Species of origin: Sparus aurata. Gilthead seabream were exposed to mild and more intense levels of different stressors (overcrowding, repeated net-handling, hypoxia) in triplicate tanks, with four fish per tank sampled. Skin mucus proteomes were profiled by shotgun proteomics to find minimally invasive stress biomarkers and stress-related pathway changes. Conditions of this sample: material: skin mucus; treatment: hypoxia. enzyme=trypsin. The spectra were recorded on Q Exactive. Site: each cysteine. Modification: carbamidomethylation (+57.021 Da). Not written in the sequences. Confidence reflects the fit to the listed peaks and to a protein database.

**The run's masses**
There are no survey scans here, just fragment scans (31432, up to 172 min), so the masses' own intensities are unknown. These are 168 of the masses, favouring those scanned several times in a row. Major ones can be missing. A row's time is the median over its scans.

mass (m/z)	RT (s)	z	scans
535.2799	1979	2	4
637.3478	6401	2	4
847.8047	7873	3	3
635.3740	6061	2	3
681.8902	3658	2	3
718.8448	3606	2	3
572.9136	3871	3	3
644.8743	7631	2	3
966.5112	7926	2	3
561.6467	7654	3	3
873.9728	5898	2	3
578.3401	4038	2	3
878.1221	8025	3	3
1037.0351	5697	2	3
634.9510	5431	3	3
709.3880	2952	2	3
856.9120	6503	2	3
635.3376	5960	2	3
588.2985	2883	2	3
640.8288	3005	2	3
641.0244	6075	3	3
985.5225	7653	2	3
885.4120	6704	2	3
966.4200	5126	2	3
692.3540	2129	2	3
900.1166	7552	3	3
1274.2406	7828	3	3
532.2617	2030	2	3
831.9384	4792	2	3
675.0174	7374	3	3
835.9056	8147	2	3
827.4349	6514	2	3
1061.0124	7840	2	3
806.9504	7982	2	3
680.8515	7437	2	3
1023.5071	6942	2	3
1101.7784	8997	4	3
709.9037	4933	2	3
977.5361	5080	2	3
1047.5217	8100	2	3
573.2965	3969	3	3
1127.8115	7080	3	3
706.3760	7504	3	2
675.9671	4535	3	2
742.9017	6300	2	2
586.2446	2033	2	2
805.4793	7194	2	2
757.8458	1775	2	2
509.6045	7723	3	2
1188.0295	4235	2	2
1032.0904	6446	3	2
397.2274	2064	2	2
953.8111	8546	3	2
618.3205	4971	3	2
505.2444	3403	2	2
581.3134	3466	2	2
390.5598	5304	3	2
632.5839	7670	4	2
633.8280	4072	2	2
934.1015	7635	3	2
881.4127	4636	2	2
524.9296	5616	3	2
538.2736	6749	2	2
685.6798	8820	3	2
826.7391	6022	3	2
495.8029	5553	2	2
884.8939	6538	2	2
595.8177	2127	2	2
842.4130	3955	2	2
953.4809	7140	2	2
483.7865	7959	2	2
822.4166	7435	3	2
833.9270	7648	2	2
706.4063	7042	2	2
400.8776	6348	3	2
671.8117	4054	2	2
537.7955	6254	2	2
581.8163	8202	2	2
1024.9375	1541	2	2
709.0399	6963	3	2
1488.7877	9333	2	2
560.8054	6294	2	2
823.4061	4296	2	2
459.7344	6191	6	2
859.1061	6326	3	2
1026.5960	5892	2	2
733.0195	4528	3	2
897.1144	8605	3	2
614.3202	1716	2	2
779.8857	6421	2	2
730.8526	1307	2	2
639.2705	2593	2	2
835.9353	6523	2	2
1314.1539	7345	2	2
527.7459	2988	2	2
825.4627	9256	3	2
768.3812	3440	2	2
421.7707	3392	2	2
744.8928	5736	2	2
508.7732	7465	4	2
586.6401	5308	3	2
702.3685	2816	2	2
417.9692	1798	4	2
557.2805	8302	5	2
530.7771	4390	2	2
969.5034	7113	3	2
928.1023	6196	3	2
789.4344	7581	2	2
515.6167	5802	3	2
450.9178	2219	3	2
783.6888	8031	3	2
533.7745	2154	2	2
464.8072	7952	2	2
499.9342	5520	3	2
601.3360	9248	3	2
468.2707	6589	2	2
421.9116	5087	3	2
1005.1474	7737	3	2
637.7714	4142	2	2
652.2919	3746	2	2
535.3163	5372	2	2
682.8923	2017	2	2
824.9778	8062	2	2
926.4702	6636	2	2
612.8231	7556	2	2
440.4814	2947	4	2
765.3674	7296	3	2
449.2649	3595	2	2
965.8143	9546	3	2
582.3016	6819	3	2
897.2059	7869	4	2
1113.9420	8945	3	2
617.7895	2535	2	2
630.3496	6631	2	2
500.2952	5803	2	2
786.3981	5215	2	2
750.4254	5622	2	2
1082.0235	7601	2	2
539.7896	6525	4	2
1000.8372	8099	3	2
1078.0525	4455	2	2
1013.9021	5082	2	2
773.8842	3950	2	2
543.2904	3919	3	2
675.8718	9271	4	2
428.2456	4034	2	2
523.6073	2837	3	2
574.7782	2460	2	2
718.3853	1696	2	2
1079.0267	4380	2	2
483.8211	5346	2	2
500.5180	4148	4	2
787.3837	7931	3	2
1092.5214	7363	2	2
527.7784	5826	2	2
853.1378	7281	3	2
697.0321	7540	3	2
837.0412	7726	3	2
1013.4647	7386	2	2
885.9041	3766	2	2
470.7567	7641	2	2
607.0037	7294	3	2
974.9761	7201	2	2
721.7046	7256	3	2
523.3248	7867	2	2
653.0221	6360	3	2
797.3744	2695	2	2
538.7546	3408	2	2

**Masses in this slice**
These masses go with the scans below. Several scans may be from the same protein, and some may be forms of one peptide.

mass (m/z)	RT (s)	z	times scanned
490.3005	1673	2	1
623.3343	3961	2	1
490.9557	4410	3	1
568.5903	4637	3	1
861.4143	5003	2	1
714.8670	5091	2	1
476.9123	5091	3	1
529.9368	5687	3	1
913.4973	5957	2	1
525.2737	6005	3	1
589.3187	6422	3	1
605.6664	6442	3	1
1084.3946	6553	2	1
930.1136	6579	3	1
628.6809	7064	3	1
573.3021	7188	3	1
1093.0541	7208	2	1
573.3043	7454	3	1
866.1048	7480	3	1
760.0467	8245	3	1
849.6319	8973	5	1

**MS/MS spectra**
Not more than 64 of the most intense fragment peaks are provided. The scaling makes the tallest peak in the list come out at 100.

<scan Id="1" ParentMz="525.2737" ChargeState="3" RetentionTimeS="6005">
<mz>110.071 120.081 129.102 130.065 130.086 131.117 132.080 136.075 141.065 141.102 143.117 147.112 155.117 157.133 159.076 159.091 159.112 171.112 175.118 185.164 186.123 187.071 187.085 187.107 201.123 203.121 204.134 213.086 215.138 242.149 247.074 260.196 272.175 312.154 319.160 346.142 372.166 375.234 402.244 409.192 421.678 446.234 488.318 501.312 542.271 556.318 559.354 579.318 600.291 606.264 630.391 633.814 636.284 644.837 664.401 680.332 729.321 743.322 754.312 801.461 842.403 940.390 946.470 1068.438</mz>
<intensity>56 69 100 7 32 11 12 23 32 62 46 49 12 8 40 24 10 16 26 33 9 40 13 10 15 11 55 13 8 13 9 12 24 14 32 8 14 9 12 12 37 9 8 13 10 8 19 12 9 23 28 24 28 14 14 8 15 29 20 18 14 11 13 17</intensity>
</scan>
Fragment assignments: y1-H2O 129.102, immonium F 120.081, immonium H 110.071, y3++ 204.134, y1 147.112, b2 187.071, a2 159.076, y1-NH3 130.086, y7 801.461, y11++ 644.837, y6 664.401, y2 260.196, y10++ 579.318, VMD internal 346.142
Best match: GEVMDLQHGSLFLK
Chance of being right: 99%
Source protein: L-lactate dehydrogenase (LDHA, A0A671XTK9)

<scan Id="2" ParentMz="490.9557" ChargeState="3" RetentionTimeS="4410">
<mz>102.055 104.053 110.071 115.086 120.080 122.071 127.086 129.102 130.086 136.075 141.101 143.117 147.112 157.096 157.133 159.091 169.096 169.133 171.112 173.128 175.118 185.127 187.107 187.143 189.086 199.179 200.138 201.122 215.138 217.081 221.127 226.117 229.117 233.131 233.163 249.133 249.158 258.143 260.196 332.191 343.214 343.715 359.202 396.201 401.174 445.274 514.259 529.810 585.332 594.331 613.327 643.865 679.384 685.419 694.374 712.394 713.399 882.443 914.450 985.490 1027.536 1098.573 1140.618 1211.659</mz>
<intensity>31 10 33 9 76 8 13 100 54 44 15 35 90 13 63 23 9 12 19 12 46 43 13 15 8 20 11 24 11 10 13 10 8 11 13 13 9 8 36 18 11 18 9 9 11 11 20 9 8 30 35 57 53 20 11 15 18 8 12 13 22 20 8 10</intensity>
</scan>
Fragment assignments: y1-H2O 129.102, y1 147.112, a2 157.133, y11++ 643.865, y1-NH3 130.086, y12++ 679.384, b2 185.127, y2 260.196, immonium E 102.055, y10++ 594.331, b10 1098.573, y3++ 187.143, b9 985.490, b11 1211.659, y9++ 529.810, y10-H2O++ 585.332
Best match: LAVEETRGELLLK
Chance of being right: 99%
Source protein: a variant or close relative of N-alpha-acetyltransferase 15, NatA auxiliary subunit (NAA15, A0A671YSV6)
Probable second peptide in the scan: REDLVVAPAGVTLK, 3+, precursor 489.96. Ions: b3 401.174, b4 514.259, b5 613.327, y7 685.419, b6 712.394

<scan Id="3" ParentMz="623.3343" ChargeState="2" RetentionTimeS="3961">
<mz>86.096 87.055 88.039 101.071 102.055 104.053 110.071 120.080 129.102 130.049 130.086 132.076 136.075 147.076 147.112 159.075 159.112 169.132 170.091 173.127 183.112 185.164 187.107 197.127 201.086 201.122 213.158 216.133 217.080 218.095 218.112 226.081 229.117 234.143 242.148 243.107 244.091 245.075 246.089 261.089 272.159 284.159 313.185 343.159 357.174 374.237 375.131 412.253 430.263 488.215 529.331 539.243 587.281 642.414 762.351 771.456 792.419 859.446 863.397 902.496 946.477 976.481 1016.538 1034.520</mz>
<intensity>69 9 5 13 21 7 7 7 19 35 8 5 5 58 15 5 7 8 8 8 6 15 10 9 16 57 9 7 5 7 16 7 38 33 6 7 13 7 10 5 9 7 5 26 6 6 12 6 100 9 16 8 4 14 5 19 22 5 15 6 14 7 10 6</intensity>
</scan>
Fragment assignments: y4 430.263, immonium L/I 86.096, a2 201.122, b2 229.117, y2 234.143, b3 343.159, immonium E 102.055, y1-H2O 129.102, y7 771.456, y5 529.331, LV-CO internal 185.164, y1 147.112, y6 642.414, EN internal 244.091, ENM internal 375.131, NM internal 246.089, y9 1016.538, VS internal 187.107, VP internal 197.127, LV internal 213.158, immonium N 87.055, NMEL internal 488.215, y1-NH3 130.086, VP-CO internal 169.132, VS-CO internal 159.112, NM-CO internal 218.095, EN-H2O internal 226.081, PVS internal 284.159, y2-H2O 216.133, immonium M 104.053, y8 902.496, y4-H2O 412.253, ME internal 261.089
Best match: VENMELVPVSK as its M+1 isotope
Chance of being right: 90%
Source protein: Gelsolin (GSN, A0A671U3D8)

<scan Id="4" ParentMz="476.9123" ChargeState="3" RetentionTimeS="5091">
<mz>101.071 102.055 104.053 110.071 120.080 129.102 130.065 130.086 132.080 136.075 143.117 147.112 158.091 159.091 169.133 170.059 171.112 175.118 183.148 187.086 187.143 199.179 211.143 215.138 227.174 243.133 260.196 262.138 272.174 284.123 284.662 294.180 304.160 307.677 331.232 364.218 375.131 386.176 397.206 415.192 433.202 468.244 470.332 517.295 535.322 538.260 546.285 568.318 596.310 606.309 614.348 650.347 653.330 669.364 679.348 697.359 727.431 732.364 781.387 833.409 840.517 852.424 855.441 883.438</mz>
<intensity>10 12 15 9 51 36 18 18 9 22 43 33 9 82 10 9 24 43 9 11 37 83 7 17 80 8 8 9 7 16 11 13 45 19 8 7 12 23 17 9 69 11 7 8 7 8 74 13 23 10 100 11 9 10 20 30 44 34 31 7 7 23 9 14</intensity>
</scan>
Fragment assignments: immonium W 159.091, y4 546.285, y3 433.202, y2 304.160, y1 175.118, y5 732.364, b6 697.359, b5 596.310, b3 386.176, b6-H2O 679.348, b7 883.438, a5 568.318, immonium E 102.055, a6 669.364, a7 855.441, y1-NH3 158.091, y3-H2O 415.192, y6 833.409
Best match: DNRPLTWIEER
Chance of being right: 99%
Source protein: Biliverdin reductase A (blvra, A0A671UCA6)

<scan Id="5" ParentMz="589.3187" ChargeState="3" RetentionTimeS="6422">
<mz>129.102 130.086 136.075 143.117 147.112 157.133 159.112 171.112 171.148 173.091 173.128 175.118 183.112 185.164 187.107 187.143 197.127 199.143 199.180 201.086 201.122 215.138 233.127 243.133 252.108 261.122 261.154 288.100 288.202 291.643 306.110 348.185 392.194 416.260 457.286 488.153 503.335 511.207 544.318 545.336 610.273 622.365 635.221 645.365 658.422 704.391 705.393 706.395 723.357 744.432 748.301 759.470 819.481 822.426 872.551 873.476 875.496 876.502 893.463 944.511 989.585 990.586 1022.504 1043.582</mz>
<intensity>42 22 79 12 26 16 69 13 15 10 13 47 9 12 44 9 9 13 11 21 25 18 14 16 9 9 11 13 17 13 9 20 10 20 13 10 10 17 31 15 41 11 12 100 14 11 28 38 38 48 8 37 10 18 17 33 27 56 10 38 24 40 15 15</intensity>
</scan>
Fragment assignments: y5 645.365, y6 744.432, y1 175.118, b5 610.273, b6 723.357, y8 944.511, y7 873.476, y4 544.318, y3 416.260, b7 822.426, b4 511.207, y2 288.202, y9 1043.582, b9 1022.504, b8 893.463
Best match: MQHNVLVAEVTQQLR
Chance of being right: 99%
Source protein: Cullin 3 (CUL3, A0A671Y0C1)

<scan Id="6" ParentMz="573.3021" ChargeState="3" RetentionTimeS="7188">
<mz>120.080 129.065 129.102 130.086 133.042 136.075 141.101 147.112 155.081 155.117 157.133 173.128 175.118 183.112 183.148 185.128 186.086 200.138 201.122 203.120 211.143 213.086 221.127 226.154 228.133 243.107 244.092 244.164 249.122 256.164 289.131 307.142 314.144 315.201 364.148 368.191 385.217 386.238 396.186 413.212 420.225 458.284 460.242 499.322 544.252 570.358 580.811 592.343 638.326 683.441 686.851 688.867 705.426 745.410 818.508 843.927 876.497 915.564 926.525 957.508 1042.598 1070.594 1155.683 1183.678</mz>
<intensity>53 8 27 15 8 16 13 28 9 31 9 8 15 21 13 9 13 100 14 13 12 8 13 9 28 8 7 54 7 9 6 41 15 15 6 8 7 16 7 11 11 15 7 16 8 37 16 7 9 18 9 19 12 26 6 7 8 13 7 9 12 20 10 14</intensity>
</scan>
Fragment assignments: y2 244.164, immonium F 120.080, y6 570.358, y1 147.112, y1-H2O 129.102, y7 683.441, y4 386.238, y5 499.322, y3 315.201, y1-NH3 130.086, b4 314.144, b3 186.086, b5 413.212, y2-H2O 226.154, ALA internal 256.164, b2 129.065, GGQ internal 243.107, b6 544.252, y9 926.525, b5-NH3 396.186, a5 385.217, TFD internal 364.148
Best match: AGGQVMTFDQLALAAPK
Chance of being right: 99%
Source protein: Ribosomal protein L18 (RPL18, A0A671XAA5)

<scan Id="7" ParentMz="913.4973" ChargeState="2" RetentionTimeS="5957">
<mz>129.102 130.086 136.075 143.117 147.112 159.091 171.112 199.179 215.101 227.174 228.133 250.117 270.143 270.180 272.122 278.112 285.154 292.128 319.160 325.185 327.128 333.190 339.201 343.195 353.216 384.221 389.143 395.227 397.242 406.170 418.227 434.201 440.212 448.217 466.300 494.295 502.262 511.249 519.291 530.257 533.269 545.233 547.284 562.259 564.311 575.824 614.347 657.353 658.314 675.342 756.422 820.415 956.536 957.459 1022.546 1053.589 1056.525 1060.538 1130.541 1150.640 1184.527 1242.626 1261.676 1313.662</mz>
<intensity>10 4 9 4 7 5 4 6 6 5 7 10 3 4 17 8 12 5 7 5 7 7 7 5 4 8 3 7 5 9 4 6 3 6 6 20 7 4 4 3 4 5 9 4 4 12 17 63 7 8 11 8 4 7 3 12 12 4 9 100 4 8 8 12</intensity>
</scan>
Fragment assignments: -
Best match: no confident match
Several fragments fit a peptide of similar m/z: LITSVASVVNNDPVVGDK, 2+, precursor 914.00. Ions: y1 147.112, b2 227.174, y3 319.160, y4 418.227, y6 614.347, y9 957.459, y10 1056.525, y12 1242.626, y13 1313.662

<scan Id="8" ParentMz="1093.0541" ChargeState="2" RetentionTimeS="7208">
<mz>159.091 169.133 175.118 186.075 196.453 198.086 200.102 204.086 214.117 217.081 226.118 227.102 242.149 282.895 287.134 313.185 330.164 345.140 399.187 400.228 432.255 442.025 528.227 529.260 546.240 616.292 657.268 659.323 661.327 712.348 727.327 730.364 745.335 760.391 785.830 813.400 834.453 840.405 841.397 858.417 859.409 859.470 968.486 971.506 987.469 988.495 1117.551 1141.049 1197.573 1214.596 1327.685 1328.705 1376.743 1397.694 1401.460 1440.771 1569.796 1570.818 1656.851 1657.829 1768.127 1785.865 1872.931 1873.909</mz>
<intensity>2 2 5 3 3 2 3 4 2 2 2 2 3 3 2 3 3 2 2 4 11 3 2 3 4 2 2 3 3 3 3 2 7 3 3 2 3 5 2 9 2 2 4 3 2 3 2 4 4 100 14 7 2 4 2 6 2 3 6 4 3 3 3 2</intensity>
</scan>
Fragment assignments: y11 1214.596, y12 1327.685, y4 432.255, b8 858.417, b7 745.335, y13 1440.771, y15 1656.851, b8-H2O 840.405, y1 175.118, y11-NH3 1197.573, y7 760.391, SEL internal 330.164, y17 1872.931, b3 313.185, b5 529.260, y9 988.495, b7-H2O 727.327, y6 661.327, b9 971.506, AQ internal 200.102, y16 1785.865, SE internal 217.081, y14 1569.796, PE internal 227.102, VN internal 214.117, AQS internal 287.134, b8-NH3 841.397, b6 616.292, QSE internal 345.140, y8 859.470, y10 1117.551
Best match: IAQSESELIPEEVVNDSGLR
Chance of being right: 99%
Source protein: Unconventional myosin-VI (MYO6, A0A671USU8)

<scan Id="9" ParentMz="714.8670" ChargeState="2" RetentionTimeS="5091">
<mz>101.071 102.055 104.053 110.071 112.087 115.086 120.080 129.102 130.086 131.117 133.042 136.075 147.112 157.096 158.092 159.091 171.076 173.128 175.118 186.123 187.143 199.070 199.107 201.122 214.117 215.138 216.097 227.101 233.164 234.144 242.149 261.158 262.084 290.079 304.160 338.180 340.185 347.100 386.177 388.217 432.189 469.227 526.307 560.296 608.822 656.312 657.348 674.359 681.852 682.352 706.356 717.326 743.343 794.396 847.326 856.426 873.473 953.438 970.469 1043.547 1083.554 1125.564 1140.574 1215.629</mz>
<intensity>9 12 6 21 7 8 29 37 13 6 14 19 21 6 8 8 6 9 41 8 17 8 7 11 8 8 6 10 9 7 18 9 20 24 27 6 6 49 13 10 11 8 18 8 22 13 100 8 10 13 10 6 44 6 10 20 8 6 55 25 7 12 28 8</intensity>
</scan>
Same neutral mass as scan 4, in a different charge state and at about the same time. The peaks in common include that scan's b3, y1 and y2.
Fragment assignments: y10++ 657.348, y1 175.118, y2 304.160, y8 1043.547, b3 386.177, immonium E 102.055, b9 1125.564, precursor-NH3++ 706.356, immonium W 159.091, y1-NH3 158.092, immonium R-NH3 112.087
Best match: DNRPLTWIEER
Chance of being right: 90%
Source protein: Biliverdin reductase A (blvra, A0A671UCA6)
Probable second peptide in the scan: CEGINISGNFYR, 2+, precursor 715.33. Ions: b2 290.079, y2 338.180, b3 347.100, y5 656.312, y6 743.343, y7 856.426, y8 970.469, y9 1083.554, y10 1140.574

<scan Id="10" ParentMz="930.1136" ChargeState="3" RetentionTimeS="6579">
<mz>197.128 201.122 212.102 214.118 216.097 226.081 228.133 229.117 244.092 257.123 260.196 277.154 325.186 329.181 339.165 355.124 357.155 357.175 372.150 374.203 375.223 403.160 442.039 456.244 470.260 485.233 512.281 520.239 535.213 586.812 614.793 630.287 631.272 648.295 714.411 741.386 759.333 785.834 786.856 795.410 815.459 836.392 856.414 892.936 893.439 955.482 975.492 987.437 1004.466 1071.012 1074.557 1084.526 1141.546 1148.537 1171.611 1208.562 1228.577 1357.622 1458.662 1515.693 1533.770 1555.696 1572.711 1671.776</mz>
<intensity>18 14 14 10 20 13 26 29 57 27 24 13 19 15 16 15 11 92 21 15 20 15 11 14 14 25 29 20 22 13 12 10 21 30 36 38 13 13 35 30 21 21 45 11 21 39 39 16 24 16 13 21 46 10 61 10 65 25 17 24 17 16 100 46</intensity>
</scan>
Fragment assignments: y15 1572.711, b3 357.175, y11 1228.577, DQ internal 244.092, y16 1671.776, y10 1141.546, y7 856.414, y8 955.482, y6 741.386, y15++ 786.856, b5 648.295, b2 229.117, y4 512.281, QQ internal 257.123, LN internal 228.133, b4 485.233, y12 1357.622, y14 1515.693, b8 1004.466, y2 260.196, DQQY internal 535.213, y17++ isotope 893.439, b5-NH3 631.272, y16++ 836.392, DQQ internal 372.150, y9 1084.526, GGT internal 216.097, y3 375.223, YLNE internal 520.239, y13 1458.662, y20++ 1071.012, y15-NH3 1555.696, b3-H2O 339.165, b8-NH3 987.437, a3 329.181, LNEI internal 470.260, a2 201.122, NEIV internal 456.244, YL internal 277.154, y11++ 614.793, y17++ 892.936, VGG internal 214.118, b5-H2O 630.287
Best match: IDQQYLNEIVGGTESGEVDTQHDLK
Chance of being right: 99%
Source protein: Pre-mRNA-splicing factor 18 (PRPF18, A0A671Y6Q3)

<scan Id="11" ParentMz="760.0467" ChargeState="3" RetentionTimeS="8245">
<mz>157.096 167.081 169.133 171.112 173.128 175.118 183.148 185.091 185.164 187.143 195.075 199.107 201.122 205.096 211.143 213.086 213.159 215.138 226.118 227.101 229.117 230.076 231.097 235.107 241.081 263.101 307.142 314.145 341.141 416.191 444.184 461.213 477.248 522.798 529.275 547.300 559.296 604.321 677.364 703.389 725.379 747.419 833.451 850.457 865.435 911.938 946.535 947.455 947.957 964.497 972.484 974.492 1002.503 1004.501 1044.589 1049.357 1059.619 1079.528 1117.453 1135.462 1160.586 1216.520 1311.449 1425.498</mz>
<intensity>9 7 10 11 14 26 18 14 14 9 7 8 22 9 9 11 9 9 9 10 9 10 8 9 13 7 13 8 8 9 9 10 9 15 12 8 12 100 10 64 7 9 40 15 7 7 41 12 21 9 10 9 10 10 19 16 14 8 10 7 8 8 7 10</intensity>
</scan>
Fragment assignments: y10 1044.589, y10++ 522.798, b9-H2O 1117.453, b2 230.076, y7 747.419, b7-H2O++ 444.184, b10-H2O 1216.520, b9 1135.462
Best match: DNDFIYHETVPSLETLASVK
Chance of being right: 60%
Lower-ranked matches: something unlisted (40%)
Source protein: Tyrosine-protein phosphatase non-receptor type 23 (PTPN23, A0A671VJB7), if the peptide is right
Probable second peptide in the scan: YSDEHGNMDFDNFVGCLVR, 3+, precursor 758.99. Ions: y1 175.118, y4 547.300, y5 604.321, y6 703.389, y7 850.457, y8 964.497, b9 1049.357, y9 1079.528, b11 1311.449, b12 1425.498

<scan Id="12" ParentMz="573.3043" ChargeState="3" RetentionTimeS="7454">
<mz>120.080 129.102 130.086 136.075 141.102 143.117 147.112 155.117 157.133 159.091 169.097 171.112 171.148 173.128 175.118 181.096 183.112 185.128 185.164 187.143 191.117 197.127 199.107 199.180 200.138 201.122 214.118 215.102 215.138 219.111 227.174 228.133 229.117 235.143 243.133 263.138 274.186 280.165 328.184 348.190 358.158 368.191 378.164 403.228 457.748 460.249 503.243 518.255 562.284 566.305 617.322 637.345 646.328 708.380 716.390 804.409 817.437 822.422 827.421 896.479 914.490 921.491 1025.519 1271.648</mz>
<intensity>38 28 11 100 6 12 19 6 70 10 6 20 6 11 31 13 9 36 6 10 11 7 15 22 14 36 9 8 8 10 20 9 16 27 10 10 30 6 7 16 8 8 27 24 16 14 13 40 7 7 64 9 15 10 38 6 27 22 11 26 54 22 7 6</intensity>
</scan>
Fragment assignments: immonium Y 136.075, a2 157.133, y5 617.322, y8 914.490, y4 518.255, y6 716.390, TV internal 201.122, b2 185.128, y1 175.118, y2 274.186, YV-CO internal 235.143, y7 817.437, YVD internal 378.164, y8-H2O 896.479, y3 403.228, PT-CO internal 171.112, y8++ 457.748, DL internal 229.117, b3 348.190, PT internal 199.107, PT-H2O internal 181.096, TV-CO internal 173.128, YV internal 263.138, LE internal 243.133, TV-H2O internal 183.112, LE-CO internal 215.138, VD internal 215.102, DLE internal 358.158, y9-H2O 1025.519, b5 562.284, VDL internal 328.184, b7 804.409, y11 1271.648
Best match: ALYVDLEPTVVDEVR
Chance of being right: 99%
Source protein: Tubulin alpha chain (tuba5, A0A671U7Z7)

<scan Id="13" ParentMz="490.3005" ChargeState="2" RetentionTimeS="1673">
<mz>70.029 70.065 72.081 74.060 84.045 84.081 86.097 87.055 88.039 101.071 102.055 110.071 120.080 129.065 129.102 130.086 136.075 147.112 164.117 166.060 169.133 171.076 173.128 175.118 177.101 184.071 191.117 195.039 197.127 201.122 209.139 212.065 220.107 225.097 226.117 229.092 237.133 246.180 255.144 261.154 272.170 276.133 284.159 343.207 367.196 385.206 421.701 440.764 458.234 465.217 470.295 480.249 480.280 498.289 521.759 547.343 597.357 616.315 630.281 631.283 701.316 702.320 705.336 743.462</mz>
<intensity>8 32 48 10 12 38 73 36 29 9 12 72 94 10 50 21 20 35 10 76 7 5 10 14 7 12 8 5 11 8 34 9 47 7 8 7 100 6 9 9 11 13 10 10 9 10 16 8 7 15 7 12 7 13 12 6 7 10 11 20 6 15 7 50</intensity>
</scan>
Fragment assignments: b2 237.133, immonium L/I 86.097, immonium H 110.071, y1-H2O 129.102, y7 743.462, immonium V 72.081, immonium K-NH3 84.081, y1 147.112, a2 209.139, immonium P 70.065, y1-NH3 130.086, PVSTL internal 498.289, PVS internal 284.159, immonium T 74.060, PVST internal 385.206, y8++ 440.764, PVSTLV internal 597.357, y2 246.180, y5 547.343
Best match: VHPVSTLVK
Chance of being right: 99%
Source protein: L-lactate dehydrogenase (LDHA, A0A671XTK9)

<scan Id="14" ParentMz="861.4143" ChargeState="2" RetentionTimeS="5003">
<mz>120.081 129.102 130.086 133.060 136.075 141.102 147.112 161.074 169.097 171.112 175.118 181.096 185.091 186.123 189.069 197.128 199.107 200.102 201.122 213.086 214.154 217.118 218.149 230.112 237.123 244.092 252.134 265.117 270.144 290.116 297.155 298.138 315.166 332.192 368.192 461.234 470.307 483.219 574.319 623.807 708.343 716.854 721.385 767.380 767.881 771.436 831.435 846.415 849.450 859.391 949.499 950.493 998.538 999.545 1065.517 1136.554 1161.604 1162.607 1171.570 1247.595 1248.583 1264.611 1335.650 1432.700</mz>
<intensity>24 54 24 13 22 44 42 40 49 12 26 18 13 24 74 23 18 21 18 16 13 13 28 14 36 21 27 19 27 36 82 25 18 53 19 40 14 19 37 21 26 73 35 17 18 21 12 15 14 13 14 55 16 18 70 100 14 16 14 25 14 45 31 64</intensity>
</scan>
Fragment assignments: y10 1136.554, PAQ internal 297.155, b2 189.069, y13++ 716.854, y9 1065.517, y13 1432.700, y8 950.493, y1-H2O 129.102, y3 332.192, PA internal 169.097, y11 1264.611, PA-CO internal 141.102, y1 147.112, a2 161.074, y4 461.234, y5 574.319, b3 290.116, y6 721.385, y12 1335.650, y2 218.149, TPA-H2O internal 252.134, TPA internal 270.144, y13-NH3++ 708.343, y11-NH3 1247.595, y1-NH3 130.086, immonium F 120.081, EN internal 244.092, y11-H2O++ 623.807, AQ internal 200.102, PAQAD internal 483.219, PAQA internal 368.192, y2-NH3 201.122, TP internal 199.107, y3-NH3 315.166, y14++ isotope 767.881, TP-H2O internal 181.096, y14++ 767.380, y7 849.450, TQ internal 230.112, y7-H2O 831.435, TP-CO internal 171.112
Best match: GMTPAQADTQFLENAK
Chance of being right: 99%
Source protein: Erythrocyte membrane protein band 4.1 like 2 (EPB41L2, A0A671Y5X0)

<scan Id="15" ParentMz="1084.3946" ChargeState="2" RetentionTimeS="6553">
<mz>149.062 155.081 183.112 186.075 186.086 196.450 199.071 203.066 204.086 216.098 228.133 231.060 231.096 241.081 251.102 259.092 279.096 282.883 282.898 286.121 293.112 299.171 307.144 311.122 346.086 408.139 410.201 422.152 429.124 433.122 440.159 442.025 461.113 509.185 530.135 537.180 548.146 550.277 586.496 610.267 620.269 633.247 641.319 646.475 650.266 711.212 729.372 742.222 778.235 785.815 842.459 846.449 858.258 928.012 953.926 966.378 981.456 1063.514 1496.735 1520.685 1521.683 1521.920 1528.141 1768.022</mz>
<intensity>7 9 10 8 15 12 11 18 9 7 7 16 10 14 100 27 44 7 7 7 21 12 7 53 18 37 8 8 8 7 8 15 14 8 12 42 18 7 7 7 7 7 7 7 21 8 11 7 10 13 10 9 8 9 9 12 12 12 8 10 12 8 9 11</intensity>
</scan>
Fragment assignments: a2 251.102, y2 311.122, b2 279.096, b4 537.180, b3 408.139, y2-H2O 293.112, b5 650.266, DDD internal 346.086, DDDD internal 461.113, b8 966.378, LGQ internal 299.171, a4 509.185, y7 858.258, YEE internal 422.152
Best match: DYEELGQMNTESDDDDYE
Chance of being right: 90%
Source protein: Tubulin alpha chain (tuba5, A0A671U7Z7)

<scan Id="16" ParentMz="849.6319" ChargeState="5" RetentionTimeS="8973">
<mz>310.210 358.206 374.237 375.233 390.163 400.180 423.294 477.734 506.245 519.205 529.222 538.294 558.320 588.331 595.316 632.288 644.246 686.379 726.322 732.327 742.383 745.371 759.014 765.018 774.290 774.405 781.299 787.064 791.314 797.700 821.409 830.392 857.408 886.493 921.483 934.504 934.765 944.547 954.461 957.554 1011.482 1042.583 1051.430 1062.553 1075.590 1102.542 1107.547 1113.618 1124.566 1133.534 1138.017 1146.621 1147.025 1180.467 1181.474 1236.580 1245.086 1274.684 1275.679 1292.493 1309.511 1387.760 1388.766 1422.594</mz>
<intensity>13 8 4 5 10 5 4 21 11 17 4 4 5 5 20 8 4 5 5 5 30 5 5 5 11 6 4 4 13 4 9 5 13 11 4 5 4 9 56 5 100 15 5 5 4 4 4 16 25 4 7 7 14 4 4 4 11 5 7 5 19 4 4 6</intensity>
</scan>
Fragment assignments: y11 1113.618, y10 1042.583, b21++ 1147.025, y8 886.493, b23++ 1245.086, y3 358.206, b21-H2O++ 1138.017, b21+++ 765.018, b23+++ 830.392, y6 686.379, y5 558.320
Best match: LHLHPSSCHGWIVGEHGDSSVPVWSGVNVAGVSLQSLNPK
Chance of being right: 60%
Lower-ranked matches: something unlisted (40%)
Source protein: L-lactate dehydrogenase (LDHA, A0A671XTK9), if the peptide is right
Probable second peptide in the scan: DGNLEDFPYEELLGPDFGYVTR, 3+, precursor 849.40. Ions: y3 375.233, b4 400.180, b5 529.222, y4 538.294, y5 595.316, b6 644.246, y6 742.383, b7 791.314, y7 857.408, y8 954.461, y9 1011.482, b9 1051.430, y10 1124.566, b10 1180.467, b11 1309.511, b12 1422.594

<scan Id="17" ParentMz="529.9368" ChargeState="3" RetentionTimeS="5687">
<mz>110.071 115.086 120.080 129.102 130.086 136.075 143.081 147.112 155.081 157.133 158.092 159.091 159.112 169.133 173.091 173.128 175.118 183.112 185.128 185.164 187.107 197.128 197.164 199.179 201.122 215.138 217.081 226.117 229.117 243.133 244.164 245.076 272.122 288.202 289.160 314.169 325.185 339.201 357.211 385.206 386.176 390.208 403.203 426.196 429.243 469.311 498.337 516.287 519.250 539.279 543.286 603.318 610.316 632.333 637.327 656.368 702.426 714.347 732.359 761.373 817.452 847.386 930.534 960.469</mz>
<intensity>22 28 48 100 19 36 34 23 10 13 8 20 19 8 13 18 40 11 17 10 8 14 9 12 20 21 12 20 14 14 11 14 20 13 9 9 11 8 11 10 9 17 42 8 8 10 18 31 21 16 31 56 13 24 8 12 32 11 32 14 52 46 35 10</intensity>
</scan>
Fragment assignments: y5 603.318, y7 847.386, y3 403.203, y1 175.118, b2 143.081, y6 732.359, y4 516.287, a2 115.086, b3 272.122, b6-H2O 539.279, b7-H2O 610.316, y6-H2O 714.347, b4 385.206, y8 960.469, y2 289.160, y3-NH3 386.176, AEL internal 314.169, y1-NH3 158.092
Best match: AAELATALDESLNNR
Chance of being right: 99%
Source protein: N-alpha-acetyltransferase 15, NatA auxiliary subunit (NAA15, A0A671YSV6)
Probable second peptide in the scan: KLDGFPLLR, 2+, precursor 529.82. Ions: y2 288.202, b3 357.211, y4 498.337, y6 702.426, y7 817.452, y8 930.534

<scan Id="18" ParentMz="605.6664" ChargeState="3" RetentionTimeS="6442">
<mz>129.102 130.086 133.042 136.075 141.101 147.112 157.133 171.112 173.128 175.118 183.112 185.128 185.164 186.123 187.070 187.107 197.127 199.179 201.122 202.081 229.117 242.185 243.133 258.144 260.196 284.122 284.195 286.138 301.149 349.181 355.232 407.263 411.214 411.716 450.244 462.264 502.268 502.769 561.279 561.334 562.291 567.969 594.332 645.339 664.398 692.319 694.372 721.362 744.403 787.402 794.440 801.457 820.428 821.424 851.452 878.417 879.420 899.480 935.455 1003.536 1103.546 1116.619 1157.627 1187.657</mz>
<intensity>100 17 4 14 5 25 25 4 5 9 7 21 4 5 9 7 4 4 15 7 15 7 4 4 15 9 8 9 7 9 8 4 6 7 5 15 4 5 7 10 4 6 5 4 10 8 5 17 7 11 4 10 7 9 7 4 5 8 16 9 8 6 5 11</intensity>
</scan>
Relative to scan 1, the neutral mass is about 241.18 Da heavier. Shared peaks include that scan's y1, y2, y6 and y7.
Fragment assignments: y1-H2O 129.102, y1 147.112, y1-NH3 130.086, y2 260.196, y14++ 787.402, y6 664.398, y7 801.457, y15++ 851.452, b2 242.185, y15+++ 567.969, y10 1157.627, y12++ 694.372, b3-H2O++ 141.101, y3 407.263
Best match: LKGEVMDLQHGSLFLK
Chance of being right: 99%
Source protein: L-lactate dehydrogenase (LDHA, A0A671XTK9)

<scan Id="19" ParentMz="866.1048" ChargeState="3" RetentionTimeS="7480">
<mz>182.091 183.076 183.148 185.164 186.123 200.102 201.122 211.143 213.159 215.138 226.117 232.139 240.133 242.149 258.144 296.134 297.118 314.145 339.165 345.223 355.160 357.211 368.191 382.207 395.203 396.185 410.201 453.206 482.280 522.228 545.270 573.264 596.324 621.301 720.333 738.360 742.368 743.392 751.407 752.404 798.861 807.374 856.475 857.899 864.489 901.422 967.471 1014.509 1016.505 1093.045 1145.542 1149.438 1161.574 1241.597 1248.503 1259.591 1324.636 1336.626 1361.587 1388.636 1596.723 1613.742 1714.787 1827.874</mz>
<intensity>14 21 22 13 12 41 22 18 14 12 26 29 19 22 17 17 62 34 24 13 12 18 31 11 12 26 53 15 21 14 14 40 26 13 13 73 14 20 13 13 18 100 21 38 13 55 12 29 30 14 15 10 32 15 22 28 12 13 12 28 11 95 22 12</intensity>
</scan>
Fragment assignments: y13++ 807.374, y13 1613.742, b3-NH3 297.118, b2 200.102, y14++ 857.899, b3 314.145, y8 1016.505, y2 232.139, y11 1388.636, y10 1259.591, b4-NH3 396.185, y5 596.324, PQ internal 226.117, y14 1714.787, SL internal 201.122, y4 482.280, b2-NH3 183.076, y7 856.475, y6 743.392, GSL-H2O internal 240.133, y13-NH3++ 798.861, VGSL internal 357.211, GSL internal 258.144, b3-H2O 296.134, b5-NH3 453.206, y9 1145.542, b2-H2O 182.091, LV internal 213.159, b9-H2O 864.489, y3 345.223, LV-CO internal 185.164, b8-H2O 751.407, b4-H2O 395.203, y15 1827.874, LT internal 215.138, PQE internal 355.160, y13-NH3 1596.723
Best match: QANVGSLVLTPQENECLFNHLGR
Chance of being right: 99%
Source protein: WASP like actin nucleation promoting factor (WASL, A0A671Z227)

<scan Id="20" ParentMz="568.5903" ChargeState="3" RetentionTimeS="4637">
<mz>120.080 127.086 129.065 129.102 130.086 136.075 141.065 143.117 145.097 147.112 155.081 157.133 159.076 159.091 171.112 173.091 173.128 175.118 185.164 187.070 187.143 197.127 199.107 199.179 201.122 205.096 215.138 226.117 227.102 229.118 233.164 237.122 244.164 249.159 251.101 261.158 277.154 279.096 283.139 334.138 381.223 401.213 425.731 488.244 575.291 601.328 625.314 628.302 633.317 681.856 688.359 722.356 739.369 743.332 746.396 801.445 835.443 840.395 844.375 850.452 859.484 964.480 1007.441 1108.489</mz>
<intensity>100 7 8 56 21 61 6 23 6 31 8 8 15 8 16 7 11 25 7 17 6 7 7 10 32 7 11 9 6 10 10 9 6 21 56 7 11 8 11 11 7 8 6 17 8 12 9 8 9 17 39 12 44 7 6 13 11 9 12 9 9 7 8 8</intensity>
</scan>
Fragment assignments: immonium F 120.080, immonium Y 136.075, a2 251.101, y1-H2O 129.102, y1 147.112, y1-NH3 130.086, y7 844.375, b2 279.096, y8 1007.441, y9 1108.489, y5 628.302, y6 743.332
Best match: DYFGLTYTDSHEQK
Chance of being right: 99%
Source protein: Erythrocyte membrane protein band 4.1 like 2 (EPB41L2, A0A671Y5X0)

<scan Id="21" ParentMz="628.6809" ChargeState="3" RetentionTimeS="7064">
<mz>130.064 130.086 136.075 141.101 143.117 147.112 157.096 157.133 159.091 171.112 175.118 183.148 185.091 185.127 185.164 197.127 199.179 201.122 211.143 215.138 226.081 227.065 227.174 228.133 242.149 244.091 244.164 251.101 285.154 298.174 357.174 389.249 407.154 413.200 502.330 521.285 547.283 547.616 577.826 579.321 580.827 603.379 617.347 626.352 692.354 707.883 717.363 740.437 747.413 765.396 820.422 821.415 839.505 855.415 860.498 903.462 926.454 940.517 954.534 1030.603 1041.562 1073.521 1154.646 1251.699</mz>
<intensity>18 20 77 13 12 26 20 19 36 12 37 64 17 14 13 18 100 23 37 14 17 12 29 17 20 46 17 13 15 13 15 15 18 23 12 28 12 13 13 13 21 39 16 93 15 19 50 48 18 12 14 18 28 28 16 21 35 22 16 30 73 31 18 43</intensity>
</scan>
Fragment assignments: a2 199.179, y11++ 626.352, immonium Y 136.075, y9 1041.562, PI-CO internal 183.148, y6 740.437, QD internal 244.091, y11 1251.699, y5 603.379, y1 175.118, PI internal 211.143, b2 227.174, y9++ 521.285, y7 839.505, IS internal 201.122, PISD internal 413.200, LQ internal 242.149, y12++ 707.883, y10 1154.646, TI-H2O internal 197.127, QDY internal 407.154, y11-H2O++ 617.347, y8 954.534, y3 389.249, LQD internal 357.174, y14-H2O++ 820.422, TI internal 215.138, PIS internal 298.174, y10++ 577.826, y4 502.330, y13++ 765.396
Best match: LLQDYPISDVHTILTR
Chance of being right: 99%
Source protein: TBC1 domain family member 13 (TBC1D13, A0A671YGB6)

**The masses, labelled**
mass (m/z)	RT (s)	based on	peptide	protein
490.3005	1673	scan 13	VHPVSTLVK	LDHA
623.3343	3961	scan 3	VENMELVPVSK as its M+1 isotope	GSN
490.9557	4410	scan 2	LAVEETRGELLLK	a variant or close relative of NAA15
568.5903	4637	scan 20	DYFGLTYTDSHEQK	EPB41L2
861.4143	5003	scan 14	GMTPAQADTQFLENAK	EPB41L2
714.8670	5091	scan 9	DNRPLTWIEER	blvra
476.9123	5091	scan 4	DNRPLTWIEER	blvra
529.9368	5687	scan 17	AAELATALDESLNNR	NAA15
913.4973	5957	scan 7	unknown	-
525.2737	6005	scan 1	GEVMDLQHGSLFLK	LDHA
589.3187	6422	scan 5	MQHNVLVAEVTQQLR	CUL3
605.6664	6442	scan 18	LKGEVMDLQHGSLFLK	LDHA
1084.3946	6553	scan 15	DYEELGQMNTESDDDDYE	tuba5
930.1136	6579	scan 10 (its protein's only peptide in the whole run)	IDQQYLNEIVGGTESGEVDTQHDLK	PRPF18 (rests on one peptide)
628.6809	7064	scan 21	LLQDYPISDVHTILTR	TBC1D13
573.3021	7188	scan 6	AGGQVMTFDQLALAAPK	RPL18
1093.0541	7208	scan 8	IAQSESELIPEEVVNDSGLR	MYO6
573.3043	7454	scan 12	ALYVDLEPTVVDEVR	tuba5
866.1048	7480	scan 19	QANVGSLVLTPQENECLFNHLGR	WASL
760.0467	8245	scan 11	DNDFIYHETVPSLETLASVK (uncertain)	PTPN23, if the peptide is right
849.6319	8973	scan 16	LHLHPSSCHGWIVGEHGDSSVPVWSGVNVAGVSLQSLNPK (uncertain)	LDHA, if the peptide is right

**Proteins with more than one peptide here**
- Scans 1, 13 and 18: 3 peptides of L-lactate dehydrogenase (LDHA, A0A671XTK9). These scans cover residues 83-98 and 295-303 of its 357 residues. Scan 16 may belong here too.
- Scans 2 and 17: 2 peptides of N-alpha-acetyltransferase 15, NatA auxiliary subunit (NAA15, A0A671YSV6) or of its close relatives.
- Scans 12 and 15: 2 peptides of Tubulin alpha chain (tuba5, A0A671U7Z7). These scans cover residues 66-80 and 432-449 of its 450 residues.
- Scans 14 and 20: 2 peptides of Erythrocyte membrane protein band 4.1 like 2 (EPB41L2, A0A671Y5X0). These scans cover residues 244-257 and 372-387 of its 1054 residues.